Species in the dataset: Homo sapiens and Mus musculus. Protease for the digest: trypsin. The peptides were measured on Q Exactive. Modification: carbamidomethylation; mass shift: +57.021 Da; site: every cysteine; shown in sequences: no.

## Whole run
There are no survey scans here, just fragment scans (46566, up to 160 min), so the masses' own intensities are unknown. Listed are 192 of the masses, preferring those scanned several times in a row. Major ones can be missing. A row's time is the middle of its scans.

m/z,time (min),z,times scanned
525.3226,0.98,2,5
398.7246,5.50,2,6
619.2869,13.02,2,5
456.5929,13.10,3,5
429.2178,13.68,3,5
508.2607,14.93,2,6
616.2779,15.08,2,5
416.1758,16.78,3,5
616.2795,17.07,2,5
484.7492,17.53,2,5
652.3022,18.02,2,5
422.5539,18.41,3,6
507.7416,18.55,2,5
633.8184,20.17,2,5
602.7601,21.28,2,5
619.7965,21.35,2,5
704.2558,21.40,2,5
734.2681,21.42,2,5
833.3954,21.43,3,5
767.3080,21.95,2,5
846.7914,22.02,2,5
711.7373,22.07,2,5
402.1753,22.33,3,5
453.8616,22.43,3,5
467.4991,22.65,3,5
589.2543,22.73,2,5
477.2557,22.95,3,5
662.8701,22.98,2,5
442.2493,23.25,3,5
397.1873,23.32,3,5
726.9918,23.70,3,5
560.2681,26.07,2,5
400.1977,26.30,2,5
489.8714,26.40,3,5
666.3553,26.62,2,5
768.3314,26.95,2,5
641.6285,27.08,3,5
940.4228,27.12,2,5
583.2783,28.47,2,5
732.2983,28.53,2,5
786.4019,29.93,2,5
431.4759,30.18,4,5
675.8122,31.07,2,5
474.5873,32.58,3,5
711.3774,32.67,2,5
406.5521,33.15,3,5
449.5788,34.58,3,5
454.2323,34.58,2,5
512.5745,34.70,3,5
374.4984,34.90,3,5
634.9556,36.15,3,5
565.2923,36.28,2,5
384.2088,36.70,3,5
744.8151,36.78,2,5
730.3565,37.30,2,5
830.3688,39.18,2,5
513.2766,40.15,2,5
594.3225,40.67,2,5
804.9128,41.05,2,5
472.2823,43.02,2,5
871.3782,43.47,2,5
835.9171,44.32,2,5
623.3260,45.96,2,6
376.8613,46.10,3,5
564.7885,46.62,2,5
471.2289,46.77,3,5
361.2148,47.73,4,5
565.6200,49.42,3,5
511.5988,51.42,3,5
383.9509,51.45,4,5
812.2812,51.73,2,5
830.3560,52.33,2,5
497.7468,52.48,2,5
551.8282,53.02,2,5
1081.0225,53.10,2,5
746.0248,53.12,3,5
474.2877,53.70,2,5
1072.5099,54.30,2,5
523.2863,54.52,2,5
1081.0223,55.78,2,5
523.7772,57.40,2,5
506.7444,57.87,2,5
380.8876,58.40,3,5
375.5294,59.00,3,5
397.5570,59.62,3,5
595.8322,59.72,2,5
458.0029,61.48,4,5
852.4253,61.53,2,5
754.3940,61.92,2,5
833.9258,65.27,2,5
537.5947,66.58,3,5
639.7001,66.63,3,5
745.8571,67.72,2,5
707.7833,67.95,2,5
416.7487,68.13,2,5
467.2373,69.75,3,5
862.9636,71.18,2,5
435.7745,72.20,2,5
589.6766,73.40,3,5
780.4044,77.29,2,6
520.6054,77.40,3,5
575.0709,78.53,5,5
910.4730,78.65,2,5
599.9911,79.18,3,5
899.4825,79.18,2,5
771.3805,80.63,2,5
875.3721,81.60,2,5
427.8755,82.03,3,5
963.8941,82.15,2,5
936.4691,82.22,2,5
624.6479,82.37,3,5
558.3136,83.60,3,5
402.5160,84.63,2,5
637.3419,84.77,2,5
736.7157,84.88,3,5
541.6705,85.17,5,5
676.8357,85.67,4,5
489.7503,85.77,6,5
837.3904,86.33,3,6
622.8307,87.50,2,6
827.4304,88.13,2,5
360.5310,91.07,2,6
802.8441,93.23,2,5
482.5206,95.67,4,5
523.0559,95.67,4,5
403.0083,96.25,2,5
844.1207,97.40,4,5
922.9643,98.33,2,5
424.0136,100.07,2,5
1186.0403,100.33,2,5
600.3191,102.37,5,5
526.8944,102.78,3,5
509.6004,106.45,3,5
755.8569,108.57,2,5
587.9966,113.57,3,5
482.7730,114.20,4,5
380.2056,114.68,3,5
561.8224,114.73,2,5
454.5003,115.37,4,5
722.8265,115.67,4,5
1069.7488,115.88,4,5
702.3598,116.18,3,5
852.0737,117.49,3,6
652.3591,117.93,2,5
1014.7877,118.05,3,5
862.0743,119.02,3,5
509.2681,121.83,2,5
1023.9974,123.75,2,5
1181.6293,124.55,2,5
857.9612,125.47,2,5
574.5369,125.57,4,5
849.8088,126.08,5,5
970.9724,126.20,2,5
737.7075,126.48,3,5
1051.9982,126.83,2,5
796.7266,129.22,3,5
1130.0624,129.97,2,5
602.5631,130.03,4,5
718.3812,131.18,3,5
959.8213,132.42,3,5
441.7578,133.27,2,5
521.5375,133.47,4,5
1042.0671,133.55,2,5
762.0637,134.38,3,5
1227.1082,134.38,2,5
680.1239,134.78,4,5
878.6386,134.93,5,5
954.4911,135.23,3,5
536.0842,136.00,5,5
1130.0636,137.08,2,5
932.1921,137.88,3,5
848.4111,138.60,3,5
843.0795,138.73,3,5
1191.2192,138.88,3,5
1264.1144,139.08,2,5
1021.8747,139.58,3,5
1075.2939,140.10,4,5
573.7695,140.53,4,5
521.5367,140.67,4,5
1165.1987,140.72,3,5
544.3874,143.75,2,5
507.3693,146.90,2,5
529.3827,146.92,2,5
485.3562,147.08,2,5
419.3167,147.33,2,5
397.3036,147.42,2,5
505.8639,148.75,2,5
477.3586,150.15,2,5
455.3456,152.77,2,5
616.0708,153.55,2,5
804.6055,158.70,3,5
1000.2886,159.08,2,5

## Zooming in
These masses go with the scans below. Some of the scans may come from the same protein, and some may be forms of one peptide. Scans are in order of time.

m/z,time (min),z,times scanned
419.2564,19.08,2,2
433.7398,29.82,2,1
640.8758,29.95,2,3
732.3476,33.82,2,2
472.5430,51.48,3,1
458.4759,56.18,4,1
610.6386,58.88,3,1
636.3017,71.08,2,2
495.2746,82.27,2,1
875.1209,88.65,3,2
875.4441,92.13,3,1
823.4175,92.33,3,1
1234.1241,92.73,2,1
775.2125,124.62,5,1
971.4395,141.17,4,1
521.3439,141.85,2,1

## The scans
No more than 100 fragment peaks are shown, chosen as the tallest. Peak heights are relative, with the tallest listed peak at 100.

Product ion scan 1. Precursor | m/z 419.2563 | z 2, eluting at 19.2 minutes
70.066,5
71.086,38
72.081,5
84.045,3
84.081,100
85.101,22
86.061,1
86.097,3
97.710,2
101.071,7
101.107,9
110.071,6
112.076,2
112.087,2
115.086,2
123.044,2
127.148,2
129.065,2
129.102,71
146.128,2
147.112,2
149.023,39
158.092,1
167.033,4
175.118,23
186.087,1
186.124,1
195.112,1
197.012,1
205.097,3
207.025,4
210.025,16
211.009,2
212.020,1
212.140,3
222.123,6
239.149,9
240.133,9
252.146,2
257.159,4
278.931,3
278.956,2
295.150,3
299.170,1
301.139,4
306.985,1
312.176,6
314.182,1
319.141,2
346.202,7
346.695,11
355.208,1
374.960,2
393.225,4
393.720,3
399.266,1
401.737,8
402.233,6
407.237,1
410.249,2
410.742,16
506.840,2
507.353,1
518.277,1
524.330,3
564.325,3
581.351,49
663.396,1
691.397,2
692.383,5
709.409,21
Marked peaks: 175.118 -> y1 +R, 312.176 -> y2 +H, 524.330 -> y4 +LV, 581.351 -> y5 +G, 709.409 -> y6 +Q, 355.208 -> y6^2, 257.159 -> b2 +KQ, 314.182 -> b3 +G, 663.396 -> b6 +LVH, 158.092 -> y1-NH3, 295.150 -> y2-NH3, 564.325 -> y5-NH3, 692.383 -> y6-NH3, 346.695 -> y6-NH3^2, 239.149 -> b2-H2O, 240.133 -> b2-NH3, 101.107 -> a1, 410.249 -> precursor-H2O^2, 410.742 -> precursor-NH3^2, 299.170 -> int. QGL, 407.237 -> int. GLVH, 72.081 -> immonium V, 84.045 -> immonium Q-NH3, 84.081 -> immonium K-NH3, 86.097 -> immonium L/I, 101.071 -> immonium Q, 110.071 -> immonium H, 112.087 -> immonium R-NH3
Leading candidate: KQGLVHR 99%

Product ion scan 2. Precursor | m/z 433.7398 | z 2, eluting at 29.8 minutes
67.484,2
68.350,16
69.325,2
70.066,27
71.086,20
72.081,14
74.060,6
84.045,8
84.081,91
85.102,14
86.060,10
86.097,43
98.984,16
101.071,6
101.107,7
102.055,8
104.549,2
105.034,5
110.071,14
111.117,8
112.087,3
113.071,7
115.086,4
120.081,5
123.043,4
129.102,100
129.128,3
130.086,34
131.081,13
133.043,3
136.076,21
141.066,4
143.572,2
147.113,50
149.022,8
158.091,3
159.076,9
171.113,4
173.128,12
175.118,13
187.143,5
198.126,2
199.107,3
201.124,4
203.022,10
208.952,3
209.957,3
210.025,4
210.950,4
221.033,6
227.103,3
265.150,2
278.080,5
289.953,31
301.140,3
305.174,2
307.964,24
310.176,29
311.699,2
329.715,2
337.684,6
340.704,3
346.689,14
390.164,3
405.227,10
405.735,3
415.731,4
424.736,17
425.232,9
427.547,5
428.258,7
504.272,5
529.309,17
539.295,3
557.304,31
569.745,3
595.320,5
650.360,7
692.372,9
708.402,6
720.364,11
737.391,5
Marked peaks: 147.113 -> y1 +K, 310.176 -> y2 +Y, 595.320 -> y4 +RE, 708.402 -> y5 +L, 405.227 -> y6^2 +T, 159.076 -> b2 +GT, 428.258 -> b4 +LR, 557.304 -> b5 +E, 720.364 -> b6 +Y, 129.102 -> y1-H2O, 130.086 -> y1-NH3, 141.066 -> b2-H2O, 539.295 -> b5-H2O, 131.081 -> a2, 529.309 -> a5, 692.372 -> a6, 424.736 -> precursor-H2O^2, 425.232 -> precursor-NH3^2, 74.060 -> immonium T, 84.045 -> immonium E-H2O, 84.081 -> immonium K-NH3, 86.097 -> immonium L/I, 101.107 -> immonium K, 102.055 -> immonium E, 112.087 -> immonium R-NH3, 136.076 -> immonium Y
Leading candidate: GTLREYK 99%

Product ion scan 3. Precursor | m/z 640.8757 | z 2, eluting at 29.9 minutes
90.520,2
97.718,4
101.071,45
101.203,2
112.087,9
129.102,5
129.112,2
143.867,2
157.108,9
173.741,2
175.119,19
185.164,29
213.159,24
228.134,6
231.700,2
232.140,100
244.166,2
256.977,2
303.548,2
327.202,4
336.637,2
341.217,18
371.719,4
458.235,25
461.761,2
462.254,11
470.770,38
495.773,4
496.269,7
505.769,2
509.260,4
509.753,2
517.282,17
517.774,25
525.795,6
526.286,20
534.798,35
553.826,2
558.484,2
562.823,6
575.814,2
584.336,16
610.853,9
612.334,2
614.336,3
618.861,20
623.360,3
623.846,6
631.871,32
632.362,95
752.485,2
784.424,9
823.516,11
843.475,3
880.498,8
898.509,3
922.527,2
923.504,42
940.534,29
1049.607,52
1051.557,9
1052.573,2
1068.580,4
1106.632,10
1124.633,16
Marked peaks: 175.119 -> y1 +R, 232.140 -> y2 +G, 458.235 -> y4 +PE, 614.336 -> y5 +R, 371.719 -> y6^2 +K, 843.475 -> y7 +T, 940.534 -> y8 +P, 470.770 -> y8^2, 1068.580 -> y9 +Q, 534.798 -> y9^2, 584.336 -> y10^2 +V, 213.159 -> b2 +LV, 341.217 -> b3 +Q, 823.516 -> b7, 1049.607 -> b9 +PE, 1106.632 -> b10 +G, 553.826 -> b10^2, 157.108 -> y1-H2O, 922.527 -> y8-H2O, 923.504 -> y8-NH3, 461.761 -> y8-H2O^2, 462.254 -> y8-NH3^2, 1051.557 -> y9-NH3, 525.795 -> y9-H2O^2, 526.286 -> y9-NH3^2, 575.814 -> y10-NH3^2, 185.164 -> a2, 631.871 -> precursor-H2O^2, 632.362 -> precursor-NH3^2, 228.134 -> int. VQ, 327.202 -> int. PTK, 101.071 -> immonium Q, 112.087 -> immonium R-NH3, 129.112 -> immonium R
Leading candidate: LVQPTKRPEGR 99%

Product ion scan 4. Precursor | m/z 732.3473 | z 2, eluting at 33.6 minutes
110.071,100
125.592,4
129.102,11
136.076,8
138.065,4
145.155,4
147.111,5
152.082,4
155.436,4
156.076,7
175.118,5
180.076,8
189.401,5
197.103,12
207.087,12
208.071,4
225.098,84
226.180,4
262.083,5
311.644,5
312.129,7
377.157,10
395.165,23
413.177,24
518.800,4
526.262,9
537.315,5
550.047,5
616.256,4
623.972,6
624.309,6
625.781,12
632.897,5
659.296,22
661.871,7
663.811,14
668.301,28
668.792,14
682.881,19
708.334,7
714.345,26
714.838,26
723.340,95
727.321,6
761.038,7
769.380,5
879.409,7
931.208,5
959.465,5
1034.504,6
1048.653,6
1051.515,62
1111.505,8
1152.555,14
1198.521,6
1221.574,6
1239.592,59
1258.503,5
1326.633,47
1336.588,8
Marked peaks: 147.111 -> y1 +K, 537.315 -> y4 +FSR, 1051.515 -> y9, 526.262 -> y9^2, 1152.555 -> y10 +T, 1239.592 -> y11 +S, 1326.633 -> y12 +S, 663.811 -> y12^2, 225.098 -> b2 +HS, 312.129 -> b3 +S, 413.177 -> b4 +T, 659.296 -> b12^2, 129.102 -> y1-H2O, 1034.504 -> y9-NH3, 1221.574 -> y11-H2O, 207.087 -> b2-H2O, 395.165 -> b4-H2O, 197.103 -> a2, 723.340 -> precursor-H2O^2, 110.071 -> immonium H
Leading candidate: HSSTPNSSEFSRK 99%

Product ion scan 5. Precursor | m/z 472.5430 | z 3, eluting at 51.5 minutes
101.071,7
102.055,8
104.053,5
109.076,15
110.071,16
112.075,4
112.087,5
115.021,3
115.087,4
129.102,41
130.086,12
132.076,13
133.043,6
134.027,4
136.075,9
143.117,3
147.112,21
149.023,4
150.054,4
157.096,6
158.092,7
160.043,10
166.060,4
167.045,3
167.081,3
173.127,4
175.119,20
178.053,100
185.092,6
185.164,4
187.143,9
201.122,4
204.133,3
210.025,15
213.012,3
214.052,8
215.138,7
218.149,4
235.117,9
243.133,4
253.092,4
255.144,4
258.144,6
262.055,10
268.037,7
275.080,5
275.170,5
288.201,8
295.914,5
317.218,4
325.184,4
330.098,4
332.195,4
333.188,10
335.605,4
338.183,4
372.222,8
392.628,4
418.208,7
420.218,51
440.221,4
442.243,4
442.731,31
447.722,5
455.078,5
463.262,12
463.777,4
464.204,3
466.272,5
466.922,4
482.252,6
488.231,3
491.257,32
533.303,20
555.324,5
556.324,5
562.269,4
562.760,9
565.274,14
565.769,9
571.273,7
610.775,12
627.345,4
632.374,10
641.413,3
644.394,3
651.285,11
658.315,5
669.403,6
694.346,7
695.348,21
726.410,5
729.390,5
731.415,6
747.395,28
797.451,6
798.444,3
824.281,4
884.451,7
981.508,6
Marked peaks: 175.119 -> y1 +R, 333.188 -> y3 +GT, 420.218 -> y4 +S, 533.303 -> y5 +L, 632.374 -> y6 +V, 747.395 -> y7 +D, 884.451 -> y8 +H, 442.731 -> y8^2, 981.508 -> y9 +P, 491.257 -> y9^2, 571.273 -> y10^2 +C, 651.285 -> y11^2 +C, 275.080 -> b2 +NC, 392.628 -> b6^2, 158.092 -> y1-NH3, 729.390 -> y7-H2O, 482.252 -> y9-H2O^2, 562.269 -> y10-H2O^2, 562.760 -> y10-NH3^2, 258.144 -> int. LSG, 110.071 -> immonium H, 112.087 -> immonium R-NH3, 133.043 -> immonium C(cam)
Leading candidate: NCCPHDVLSGTR 99%

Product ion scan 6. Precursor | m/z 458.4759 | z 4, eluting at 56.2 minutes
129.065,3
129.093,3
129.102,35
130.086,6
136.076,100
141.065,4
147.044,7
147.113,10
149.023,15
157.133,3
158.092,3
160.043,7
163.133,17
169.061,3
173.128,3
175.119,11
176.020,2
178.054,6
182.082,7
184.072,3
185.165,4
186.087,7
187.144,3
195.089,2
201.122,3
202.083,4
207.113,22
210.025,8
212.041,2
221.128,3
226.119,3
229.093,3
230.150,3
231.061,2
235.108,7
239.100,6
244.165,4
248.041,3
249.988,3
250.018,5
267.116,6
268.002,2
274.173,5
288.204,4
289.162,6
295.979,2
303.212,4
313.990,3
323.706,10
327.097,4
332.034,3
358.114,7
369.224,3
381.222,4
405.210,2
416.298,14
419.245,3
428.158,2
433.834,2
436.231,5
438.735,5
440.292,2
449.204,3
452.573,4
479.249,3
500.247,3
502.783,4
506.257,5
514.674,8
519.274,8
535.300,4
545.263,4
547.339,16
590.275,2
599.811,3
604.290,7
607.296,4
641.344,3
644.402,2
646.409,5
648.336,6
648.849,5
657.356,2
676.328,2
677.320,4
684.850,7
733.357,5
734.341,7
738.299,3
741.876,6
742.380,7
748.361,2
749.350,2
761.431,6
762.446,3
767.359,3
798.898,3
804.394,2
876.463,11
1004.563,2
Marked peaks: 147.113 -> y1 +K, 303.212 -> y2 +R, 416.298 -> y3 +I, 547.339 -> y4 +M, 274.173 -> y4^2, 646.409 -> y5 +V, 323.706 -> y5^2, 761.431 -> y6 +D, 381.222 -> y6^2, 876.463 -> y7 +N[Deamidated], 438.735 -> y7^2, 1004.563 -> y8 +K, 502.783 -> y8^2, 641.344 -> y10^2 +NY, 684.850 -> y11^2 +S, 741.876 -> y12^2 +N, 798.898 -> y13^2 +N, 235.108 -> b2 +YA, 129.102 -> y1-H2O, 130.086 -> y1-NH3, 733.357 -> y12-NH3^2, 207.113 -> a2, 158.092 -> int. AN-CO, 184.072 -> int. NS-H2O, 186.087 -> int. AN, 202.083 -> int. NS, 229.093 -> int. NN, 231.061 -> int. N[Deamidated]D, 136.076 -> immonium Y, 742.380 -> y12^2 iso1
Leading candidate: YANNSNYKN[Deamidated]DVMIRK 99%

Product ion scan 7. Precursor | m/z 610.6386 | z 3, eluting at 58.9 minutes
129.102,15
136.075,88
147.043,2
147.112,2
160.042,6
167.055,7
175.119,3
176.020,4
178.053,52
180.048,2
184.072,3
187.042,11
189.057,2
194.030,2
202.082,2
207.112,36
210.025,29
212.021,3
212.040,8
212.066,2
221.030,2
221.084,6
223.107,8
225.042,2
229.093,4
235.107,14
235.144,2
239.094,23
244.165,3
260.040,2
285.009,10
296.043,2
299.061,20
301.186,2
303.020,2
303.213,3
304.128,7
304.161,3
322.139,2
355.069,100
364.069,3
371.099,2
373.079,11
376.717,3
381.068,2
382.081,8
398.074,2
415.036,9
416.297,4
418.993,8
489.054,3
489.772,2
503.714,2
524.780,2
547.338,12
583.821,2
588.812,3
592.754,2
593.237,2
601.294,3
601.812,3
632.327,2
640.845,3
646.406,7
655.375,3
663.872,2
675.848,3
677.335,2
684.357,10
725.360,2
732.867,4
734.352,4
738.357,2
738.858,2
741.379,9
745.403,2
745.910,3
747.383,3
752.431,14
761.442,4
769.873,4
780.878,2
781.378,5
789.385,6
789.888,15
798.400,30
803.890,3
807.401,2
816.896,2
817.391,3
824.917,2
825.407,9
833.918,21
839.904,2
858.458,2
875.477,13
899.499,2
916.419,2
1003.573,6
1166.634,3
Relative to scan 6, the neutral mass is about 0.98 Da lighter. Recurring here: that scan's b2, y1, y2, y3, y4 and y5. Moved by the same mass, divided by the ion's charge: scan 6's y7 to 875.477, y8 to 1003.573, y10^2 to 640.845, y11^2 to 684.357, y12^2 to 741.379.
Marked peaks: 147.112 -> y1 +K, 303.213 -> y2 +R, 416.297 -> y3 +I, 547.338 -> y4 +M, 646.406 -> y5 +V, 875.477 -> y7 +ND, 1003.573 -> y8 +K, 1166.634 -> y9 +Y, 583.821 -> y9^2, 640.845 -> y10^2 +N, 684.357 -> y11^2 +S, 741.379 -> y12^2 +N, 798.400 -> y13^2 +N, 833.918 -> y14^2 +A, 235.107 -> b2 +YA, 592.754 -> b10^2, 129.102 -> y1-H2O, 632.327 -> y10-NH3^2, 675.848 -> y11-NH3^2, 732.867 -> y12-NH3^2, 789.888 -> y13-NH3^2, 824.917 -> y14-H2O^2, 825.407 -> y14-NH3^2, 207.112 -> a2, 136.075 -> immonium Y
Leading candidate: YANNSNYKNDVMIRK 99%

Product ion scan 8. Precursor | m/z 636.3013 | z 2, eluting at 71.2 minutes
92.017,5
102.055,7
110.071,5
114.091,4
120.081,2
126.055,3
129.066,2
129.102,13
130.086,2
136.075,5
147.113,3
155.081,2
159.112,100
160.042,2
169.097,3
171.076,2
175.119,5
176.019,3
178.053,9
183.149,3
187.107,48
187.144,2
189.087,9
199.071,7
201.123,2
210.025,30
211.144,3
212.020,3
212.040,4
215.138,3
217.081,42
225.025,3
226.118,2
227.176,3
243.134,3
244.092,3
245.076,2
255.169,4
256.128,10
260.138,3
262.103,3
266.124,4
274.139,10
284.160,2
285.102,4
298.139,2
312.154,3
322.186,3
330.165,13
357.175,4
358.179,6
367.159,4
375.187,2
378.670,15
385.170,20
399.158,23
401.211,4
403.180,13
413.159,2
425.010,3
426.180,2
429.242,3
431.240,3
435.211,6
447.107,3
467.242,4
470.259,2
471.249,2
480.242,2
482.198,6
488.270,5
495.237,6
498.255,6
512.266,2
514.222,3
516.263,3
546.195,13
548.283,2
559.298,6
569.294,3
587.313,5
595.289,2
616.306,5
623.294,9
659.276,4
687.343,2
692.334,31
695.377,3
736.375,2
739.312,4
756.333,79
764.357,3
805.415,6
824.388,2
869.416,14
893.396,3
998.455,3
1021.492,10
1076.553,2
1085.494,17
Marked peaks: no assignments
Leading candidate: unknown

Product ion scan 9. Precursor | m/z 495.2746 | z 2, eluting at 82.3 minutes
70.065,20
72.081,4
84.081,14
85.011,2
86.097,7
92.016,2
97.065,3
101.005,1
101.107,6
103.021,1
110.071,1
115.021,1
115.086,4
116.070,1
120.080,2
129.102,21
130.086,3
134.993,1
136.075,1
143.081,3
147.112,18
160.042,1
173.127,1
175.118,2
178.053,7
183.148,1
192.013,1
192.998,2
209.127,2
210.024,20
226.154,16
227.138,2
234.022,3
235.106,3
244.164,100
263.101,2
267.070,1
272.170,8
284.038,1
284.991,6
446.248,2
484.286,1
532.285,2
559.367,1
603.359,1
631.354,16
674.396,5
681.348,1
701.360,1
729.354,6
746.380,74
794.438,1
Marked peaks: 147.112 -> y1 +K, 244.164 -> y2 +P, 263.101 -> b2 +N[Deamidated]F, 532.285 -> b4 +LR, 631.354 -> b5 +V, 746.380 -> b6 +D, 129.102 -> y1-H2O, 130.086 -> y1-NH3, 226.154 -> y2-H2O, 227.138 -> y2-NH3, 729.354 -> b6-NH3, 235.106 -> a2, 603.359 -> a5, 484.286 -> int. LRVD, 70.065 -> immonium P, 72.081 -> immonium V, 84.081 -> immonium K-NH3, 86.097 -> immonium L/I, 101.107 -> immonium K, 120.080 -> immonium F
Leading candidate: N[Deamidated]FLRVDPK 98%

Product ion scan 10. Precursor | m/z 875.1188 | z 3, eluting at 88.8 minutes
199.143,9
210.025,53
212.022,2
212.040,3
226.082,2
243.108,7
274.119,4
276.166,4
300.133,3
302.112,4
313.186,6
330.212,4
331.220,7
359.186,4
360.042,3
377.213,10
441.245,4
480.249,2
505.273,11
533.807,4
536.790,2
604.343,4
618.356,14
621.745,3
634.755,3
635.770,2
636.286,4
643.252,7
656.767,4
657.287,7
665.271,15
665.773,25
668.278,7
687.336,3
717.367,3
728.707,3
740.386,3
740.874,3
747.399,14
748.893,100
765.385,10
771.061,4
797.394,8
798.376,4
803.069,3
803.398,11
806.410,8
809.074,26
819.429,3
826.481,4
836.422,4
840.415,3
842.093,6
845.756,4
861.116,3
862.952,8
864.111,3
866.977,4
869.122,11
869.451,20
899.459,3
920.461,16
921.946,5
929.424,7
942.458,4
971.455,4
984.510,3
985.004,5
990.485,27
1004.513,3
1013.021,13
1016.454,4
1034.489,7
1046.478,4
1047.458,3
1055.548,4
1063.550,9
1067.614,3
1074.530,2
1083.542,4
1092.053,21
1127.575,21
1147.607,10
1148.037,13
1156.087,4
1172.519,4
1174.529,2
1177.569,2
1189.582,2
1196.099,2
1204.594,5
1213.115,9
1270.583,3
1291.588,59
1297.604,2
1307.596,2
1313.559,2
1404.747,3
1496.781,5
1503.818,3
Marked peaks: 331.220 -> y2 +RR, 717.367 -> y5 +QEE, 359.186 -> y5^2, 480.249 -> y7^2 +IE, 536.790 -> y8^2 +I, 1496.781 -> y12, 748.893 -> y12^2, 806.410 -> y13^2 +D, 862.952 -> y14^2 +L, 920.461 -> y15^2 +D, 984.510 -> y16^2 +K, 1013.021 -> y17^2 +G, 1063.550 -> y18^2 +T, 1092.053 -> y19^2 +G, 1156.087 -> y20^2 +Q, 771.061 -> y20^3, 1213.115 -> y21^2 +N, 809.074 -> y21^3, 842.093 -> y22^3 +V, 199.143 -> b2 +VV, 313.186 -> b3 +N, 441.245 -> b4 +Q, 899.459 -> b9, 1127.575 -> b11 +LD, 942.458 -> y7-NH3, 1055.548 -> y8-NH3, 740.386 -> y12-NH3^2, 797.394 -> y13-H2O^2, 1004.513 -> y17-NH3^2, 1083.542 -> y19-NH3^2, 1204.594 -> y21-NH3^2, 869.122 -> precursor-H2O^3, 869.451 -> precursor-NH3^3, 300.133 -> int. NQG, 985.004 -> y16^2 iso1
Leading candidate: VVNQGTGKDLDPNNVIIEQEERR 99%

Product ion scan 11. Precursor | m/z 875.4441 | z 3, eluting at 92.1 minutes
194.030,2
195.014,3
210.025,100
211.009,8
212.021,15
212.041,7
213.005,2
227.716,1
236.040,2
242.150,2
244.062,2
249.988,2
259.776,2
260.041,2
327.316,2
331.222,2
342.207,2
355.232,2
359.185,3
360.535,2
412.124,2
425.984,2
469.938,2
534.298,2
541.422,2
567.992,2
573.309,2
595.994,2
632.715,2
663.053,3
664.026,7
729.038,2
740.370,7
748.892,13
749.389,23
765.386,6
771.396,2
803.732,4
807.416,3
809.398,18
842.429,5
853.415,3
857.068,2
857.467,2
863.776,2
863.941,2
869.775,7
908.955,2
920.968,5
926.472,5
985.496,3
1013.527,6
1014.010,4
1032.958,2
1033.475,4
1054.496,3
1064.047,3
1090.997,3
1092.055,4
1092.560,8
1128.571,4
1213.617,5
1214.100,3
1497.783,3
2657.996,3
Marked peaks: 331.222 -> y2 +RR, 359.185 -> y5^2 +QEE, 1497.783 -> y12, 749.389 -> y12^2, 920.968 -> y15^2 +DLD, 1013.527 -> y17^2 +GK, 1064.047 -> y18^2 +T, 1092.560 -> y19^2 +G, 771.396 -> y20^3 +Q, 1213.617 -> y21^2 +N, 842.429 -> y22^3 +V, 869.775 -> precursor-NH3^3
Leading candidate: VVNQGTGKDLDPNN[Deamidated]VIIEQEERR 35% or VVNQGTGKDLDPN[Deamidated]NVIIEQEERR 35% or VVNQGTGKDLDPNNVIIEQ[Deamidated]EERR 10%

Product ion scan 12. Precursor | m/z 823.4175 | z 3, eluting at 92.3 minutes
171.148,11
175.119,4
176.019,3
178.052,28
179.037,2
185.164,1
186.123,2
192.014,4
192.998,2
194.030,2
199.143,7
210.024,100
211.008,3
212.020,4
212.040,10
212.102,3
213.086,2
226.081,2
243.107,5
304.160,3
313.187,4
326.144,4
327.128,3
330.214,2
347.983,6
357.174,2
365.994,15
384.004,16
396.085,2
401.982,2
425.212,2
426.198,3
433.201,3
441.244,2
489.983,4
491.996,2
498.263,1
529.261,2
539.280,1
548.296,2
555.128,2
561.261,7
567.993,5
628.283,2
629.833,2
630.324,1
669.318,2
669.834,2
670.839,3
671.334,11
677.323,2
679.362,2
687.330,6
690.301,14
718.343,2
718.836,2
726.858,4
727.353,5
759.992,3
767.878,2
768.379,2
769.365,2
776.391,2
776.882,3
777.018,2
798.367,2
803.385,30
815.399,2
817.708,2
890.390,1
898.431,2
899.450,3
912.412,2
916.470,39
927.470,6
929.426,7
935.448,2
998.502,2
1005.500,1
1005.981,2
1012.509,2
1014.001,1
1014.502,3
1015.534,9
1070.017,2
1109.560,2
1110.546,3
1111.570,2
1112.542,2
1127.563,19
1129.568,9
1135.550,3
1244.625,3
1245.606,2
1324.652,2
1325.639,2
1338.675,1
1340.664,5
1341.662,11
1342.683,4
Relative to scan 10, the neutral mass is about 155.10 Da lighter. Recurring here: scan 10's b2, b3, b4, b9 and b11. Moved by the same mass, divided by the ion's charge: that scan's y12 to 1341.662 (y11 here), y12^2 to 671.334 (y11^2 here), y17^2 to 935.448 (y16^2 here), y19^2 to 1014.502 (y18^2 here), y21^2 to 1135.550 (y20^2 here).
Marked peaks: 175.119 -> y1 +R, 304.160 -> y2 +E, 433.201 -> y3 +E, 561.261 -> y4 +Q, 690.301 -> y5 +E, 803.385 -> y6 +I, 916.470 -> y7 +I, 1015.534 -> y8 +V, 1129.568 -> y9 +N, 1244.625 -> y10 +N[Deamidated], 1341.662 -> y11 +P, 671.334 -> y11^2, 935.448 -> y16^2, 1014.502 -> y18^2 +GT, 1135.550 -> y20^2 +NQ, 199.143 -> b2 +VV, 313.187 -> b3 +N, 441.244 -> b4 +Q, 498.263 -> b5 +G, 899.450 -> b9, 1127.563 -> b11 +LD, 727.353 -> b14^2 +PN[Deamidated]N, 776.882 -> b15^2 +V, 998.502 -> y8-NH3, 1111.570 -> y9-H2O, 1112.542 -> y9-NH3, 1324.652 -> y11-NH3, 776.391 -> y13-H2O^2, 898.431 -> y15-NH3^2, 1005.500 -> y18-H2O^2, 1005.981 -> y18-NH3^2, 1070.017 -> y19-NH3^2, 1109.560 -> b11-H2O, 1110.546 -> b11-NH3, 718.343 -> b14-H2O^2, 718.836 -> b14-NH3^2, 767.878 -> b15-H2O^2, 768.379 -> b15-NH3^2, 171.148 -> a2, 186.123 -> int. GK, 213.086 -> int. DP, 243.107 -> int. NQ, 327.128 -> int. PN[Deamidated]N, 426.198 -> int. PN[Deamidated]NV, 539.280 -> int. PN[Deamidated]NVI
Leading candidate: VVNQGTGKDLDPN[Deamidated]NVIIEQEER 65% or VVNQGTGKDLDPNN[Deamidated]VIIEQEER 25% or VVNQGTGKDLDPNNVIIEQEER selected as M+1 10%

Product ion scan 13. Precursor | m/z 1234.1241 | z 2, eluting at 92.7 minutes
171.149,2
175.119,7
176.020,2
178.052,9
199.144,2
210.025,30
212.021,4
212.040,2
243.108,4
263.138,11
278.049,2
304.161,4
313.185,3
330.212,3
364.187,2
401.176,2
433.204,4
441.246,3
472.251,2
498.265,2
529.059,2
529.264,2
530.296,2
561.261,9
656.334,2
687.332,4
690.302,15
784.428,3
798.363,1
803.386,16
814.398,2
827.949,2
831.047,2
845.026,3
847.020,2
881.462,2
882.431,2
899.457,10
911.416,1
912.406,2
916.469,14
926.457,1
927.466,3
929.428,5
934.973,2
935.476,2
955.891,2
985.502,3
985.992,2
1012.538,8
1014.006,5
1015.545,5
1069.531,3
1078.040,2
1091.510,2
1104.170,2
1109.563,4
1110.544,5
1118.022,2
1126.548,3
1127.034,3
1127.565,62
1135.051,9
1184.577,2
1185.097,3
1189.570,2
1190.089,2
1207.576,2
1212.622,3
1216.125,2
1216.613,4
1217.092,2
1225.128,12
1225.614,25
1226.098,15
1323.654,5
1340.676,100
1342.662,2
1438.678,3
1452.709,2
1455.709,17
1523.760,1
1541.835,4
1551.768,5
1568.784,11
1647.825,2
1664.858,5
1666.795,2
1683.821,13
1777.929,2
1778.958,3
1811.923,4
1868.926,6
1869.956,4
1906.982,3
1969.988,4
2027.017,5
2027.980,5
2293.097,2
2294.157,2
Compared with scan 10, this peptide measures about 156.10 Da lighter. The peaks in common include that scan's b2, b3, b4, b9 and b11. Moved by the same mass, divided by the ion's charge: scan 10's y2 to 175.119 (y1 here), y5 to 561.261 (y4 here), y12 to 1340.676 (y11 here), y17^2 to 934.973 (y16^2 here), y18^2 to 985.502 (y17^2 here).
Marked peaks: 175.119 -> y1 +R, 304.161 -> y2 +E, 433.204 -> y3 +E, 561.261 -> y4 +Q, 690.302 -> y5 +E, 803.386 -> y6 +I, 916.469 -> y7 +I, 1015.545 -> y8 +V, 1340.676 -> y11 +PNN, 1455.709 -> y12 +D, 1568.784 -> y13 +L, 1683.821 -> y14 +D, 1811.923 -> y15 +K, 1868.926 -> y16 +G, 934.973 -> y16^2, 1969.988 -> y17 +T, 985.502 -> y17^2, 2027.017 -> y18 +G, 1014.006 -> y18^2, 1078.040 -> y19^2 +Q, 1135.051 -> y20^2 +N, 1184.577 -> y21^2 +V, 199.144 -> b2 +VV, 313.185 -> b3 +N, 441.246 -> b4 +Q, 498.265 -> b5 +G, 656.334 -> b7 +TG, 784.428 -> b8 +K, 899.457 -> b9 +D, 1012.538 -> b10 +L, 1127.565 -> b11 +D, 1452.709 -> b14 +PNN, 1551.768 -> b15 +V, 1664.858 -> b16 +I, 1777.929 -> b17 +I, 1906.982 -> b18 +E, 2293.097 -> b21 +QEE, 1323.654 -> y11-NH3, 1438.678 -> y12-NH3, 1666.795 -> y14-NH3, 926.457 -> y16-NH3^2, 1069.531 -> y19-NH3^2, 1126.548 -> y20-NH3^2, 882.431 -> b9-NH3, 1109.563 -> b11-H2O, 1110.544 -> b11-NH3, 1207.576 -> b12-NH3, 1647.825 -> b16-NH3, 171.149 -> a2, 1225.128 -> precursor-H2O^2, 1225.614 -> precursor-NH3^2, 243.108 -> int. NQ, 401.176 -> int. NQGT, 935.476 -> y16^2 iso1
Leading candidate: VVNQGTGKDLDPNNVIIEQEER 99%

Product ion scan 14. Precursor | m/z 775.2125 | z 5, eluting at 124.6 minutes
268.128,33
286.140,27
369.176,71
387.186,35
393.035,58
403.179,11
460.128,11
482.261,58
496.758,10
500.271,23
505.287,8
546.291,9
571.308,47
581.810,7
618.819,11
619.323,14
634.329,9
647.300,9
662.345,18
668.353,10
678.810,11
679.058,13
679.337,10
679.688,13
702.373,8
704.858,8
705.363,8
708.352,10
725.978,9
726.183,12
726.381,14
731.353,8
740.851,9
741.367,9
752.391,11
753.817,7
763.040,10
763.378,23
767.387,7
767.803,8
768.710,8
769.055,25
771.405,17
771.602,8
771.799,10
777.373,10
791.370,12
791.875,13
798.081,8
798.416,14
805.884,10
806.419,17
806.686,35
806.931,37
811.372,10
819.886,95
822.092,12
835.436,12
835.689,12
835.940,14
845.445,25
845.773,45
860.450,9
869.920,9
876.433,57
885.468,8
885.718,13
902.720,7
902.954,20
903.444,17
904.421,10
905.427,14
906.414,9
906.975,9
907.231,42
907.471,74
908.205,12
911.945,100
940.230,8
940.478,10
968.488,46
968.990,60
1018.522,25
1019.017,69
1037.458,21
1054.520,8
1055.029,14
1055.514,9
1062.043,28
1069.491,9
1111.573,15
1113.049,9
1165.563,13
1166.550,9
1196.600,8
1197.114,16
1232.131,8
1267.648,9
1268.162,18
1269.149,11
Marked peaks: no assignments
Leading candidate: unknown

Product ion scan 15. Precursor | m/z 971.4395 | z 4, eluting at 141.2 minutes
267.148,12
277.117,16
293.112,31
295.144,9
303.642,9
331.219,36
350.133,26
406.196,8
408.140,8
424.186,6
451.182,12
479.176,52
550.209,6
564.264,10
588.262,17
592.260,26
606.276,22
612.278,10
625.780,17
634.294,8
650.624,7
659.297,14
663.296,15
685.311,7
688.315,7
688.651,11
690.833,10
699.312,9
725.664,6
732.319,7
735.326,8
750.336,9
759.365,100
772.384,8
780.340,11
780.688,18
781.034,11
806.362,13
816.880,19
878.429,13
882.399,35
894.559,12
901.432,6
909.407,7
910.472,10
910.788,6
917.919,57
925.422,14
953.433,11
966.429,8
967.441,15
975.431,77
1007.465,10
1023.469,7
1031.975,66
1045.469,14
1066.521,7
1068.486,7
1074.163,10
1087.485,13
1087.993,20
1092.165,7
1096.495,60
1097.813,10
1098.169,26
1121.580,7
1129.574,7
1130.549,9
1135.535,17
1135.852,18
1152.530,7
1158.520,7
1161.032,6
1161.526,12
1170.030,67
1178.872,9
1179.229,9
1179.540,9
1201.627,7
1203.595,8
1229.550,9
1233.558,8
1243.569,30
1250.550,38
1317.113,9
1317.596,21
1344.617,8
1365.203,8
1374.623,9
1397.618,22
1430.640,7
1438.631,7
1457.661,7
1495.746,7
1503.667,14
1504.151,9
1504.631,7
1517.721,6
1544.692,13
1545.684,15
Marked peaks: 331.219 -> y2 +RR, 606.276 -> y4 +CD, 303.642 -> y4^2, 634.294 -> y10^2, 690.833 -> y11^2 +L, 1517.721 -> y12 +H, 759.365 -> y12^2, 816.880 -> y13^2 +D, 882.399 -> y14^2 +M, 917.919 -> y15^2 +A, 612.278 -> y15^3, 975.431 -> y16^2 +D, 650.624 -> y16^3, 1031.975 -> y17^2 +L, 688.315 -> y17^3, 1096.495 -> y18^2 +E, 1170.030 -> y19^2 +F, 1243.569 -> y20^2 +F, 1374.623 -> y22^2 +DF, 1438.631 -> y23^2 +Q, 350.133 -> b3 +ADY, 479.176 -> b4 +E, 592.260 -> b5 +I, 663.296 -> b6 +A, 750.336 -> b7 +S, 878.429 -> b8 +K, 1007.465 -> b9 +E, 1135.535 -> b10 +Q, 1250.550 -> b11 +D, 625.780 -> b11^2, 1397.618 -> b12 +F, 699.312 -> b12^2, 1544.692 -> b13 +F, 967.441 -> b16^2 +FEL, 588.262 -> y4-H2O, 909.407 -> y15-NH3^2, 966.429 -> y16-H2O^2, 1023.469 -> y17-NH3^2, 1087.485 -> y18-H2O^2, 1161.032 -> y19-H2O^2, 1161.526 -> y19-NH3^2, 732.319 -> b7-H2O, 451.182 -> a4, 564.264 -> a5, 267.148 -> int. FF-CO, 277.117 -> int. FE, 293.112 -> int. YE, 295.144 -> int. FF, 406.196 -> int. YEI, 408.140 -> int. DYE, 424.186 -> int. FFE, 688.651 -> y17^3 iso1, 1087.993 -> y18-H2O^2 iso1, 1545.684 -> b13 iso1
Leading candidate: ADYEIASKEQDFFFELDAMDHLQSFIADCDRR 99%

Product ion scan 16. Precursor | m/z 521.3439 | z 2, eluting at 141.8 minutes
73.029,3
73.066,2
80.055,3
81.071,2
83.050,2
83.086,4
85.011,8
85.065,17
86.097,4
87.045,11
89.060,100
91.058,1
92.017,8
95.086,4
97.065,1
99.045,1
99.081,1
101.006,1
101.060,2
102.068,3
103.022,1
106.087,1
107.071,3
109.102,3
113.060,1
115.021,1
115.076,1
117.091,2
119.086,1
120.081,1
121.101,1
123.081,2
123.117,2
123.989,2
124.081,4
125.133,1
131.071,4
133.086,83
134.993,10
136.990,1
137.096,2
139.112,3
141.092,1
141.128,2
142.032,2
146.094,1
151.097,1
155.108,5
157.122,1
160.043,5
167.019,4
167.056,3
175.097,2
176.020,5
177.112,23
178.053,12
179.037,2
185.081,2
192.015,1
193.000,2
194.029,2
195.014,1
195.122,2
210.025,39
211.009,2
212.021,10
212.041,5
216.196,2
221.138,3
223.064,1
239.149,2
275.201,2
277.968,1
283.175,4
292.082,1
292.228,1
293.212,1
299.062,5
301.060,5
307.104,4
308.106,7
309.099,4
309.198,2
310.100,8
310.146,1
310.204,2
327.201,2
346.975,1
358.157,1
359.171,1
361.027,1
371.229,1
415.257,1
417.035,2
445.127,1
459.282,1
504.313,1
Marked peaks: no assignments
Leading candidate: no confident match

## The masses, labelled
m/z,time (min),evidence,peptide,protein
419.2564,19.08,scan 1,KQGLVHR,ZCCHC17
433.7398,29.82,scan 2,GTLREYK,RPL18A
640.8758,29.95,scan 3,LVQPTKRPEGR,ERH
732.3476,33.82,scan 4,HSSTPNSSEFSRK,SREK1IP1
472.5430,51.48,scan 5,NCCPHDVLSGTR,LUC7L2
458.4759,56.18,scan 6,YANNSNYKN[Deamidated]DVMIRK,MAGOHB (or a close relative)
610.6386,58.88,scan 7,YANNSNYKNDVMIRK,MAGOHB (or a close relative)
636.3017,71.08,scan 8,no label,-
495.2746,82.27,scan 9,N[Deamidated]FLRVDPK,SREK1IP1
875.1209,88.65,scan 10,VVNQGTGKDLDPNNVIIEQEERR,ZCCHC17
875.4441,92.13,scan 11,VVNQGTGKDLDPNN[Deamidated]VIIEQEERR (only a guess),"ZCCHC17, if the peptide is right"
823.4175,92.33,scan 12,VVNQGTGKDLDPN[Deamidated]NVIIEQEER (modification uncertain),ZCCHC17
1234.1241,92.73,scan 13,VVNQGTGKDLDPNNVIIEQEER,ZCCHC17
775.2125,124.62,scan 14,no label,-
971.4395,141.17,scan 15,ADYEIASKEQDFFFELDAMDHLQSFIADCDRR,LUC7L2
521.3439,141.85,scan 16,no label,-

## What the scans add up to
- Scans 1, 10, 12 and 13: 3 peptides of Zinc finger CCHC domain-containing protein 17 (ZCCHC17, Q9NP64, Homo sapiens). These scans cover residues 40-46 and 89-111 of its 241 residues. Scan 11 may belong here too.
- Scans 4 and 9: 2 peptides of Protein SREK1IP1 (SREK1IP1, Q8N9Q2, Homo sapiens). These scans cover residues 30-37 and 143-155 of its 155 residues.
- Scans 5 and 15: 2 peptides of Putative RNA-binding protein Luc7-like 2 (LUC7L2, Q9Y383, Homo sapiens). These scans cover residues 42-53 and 69-100 of its 392 residues.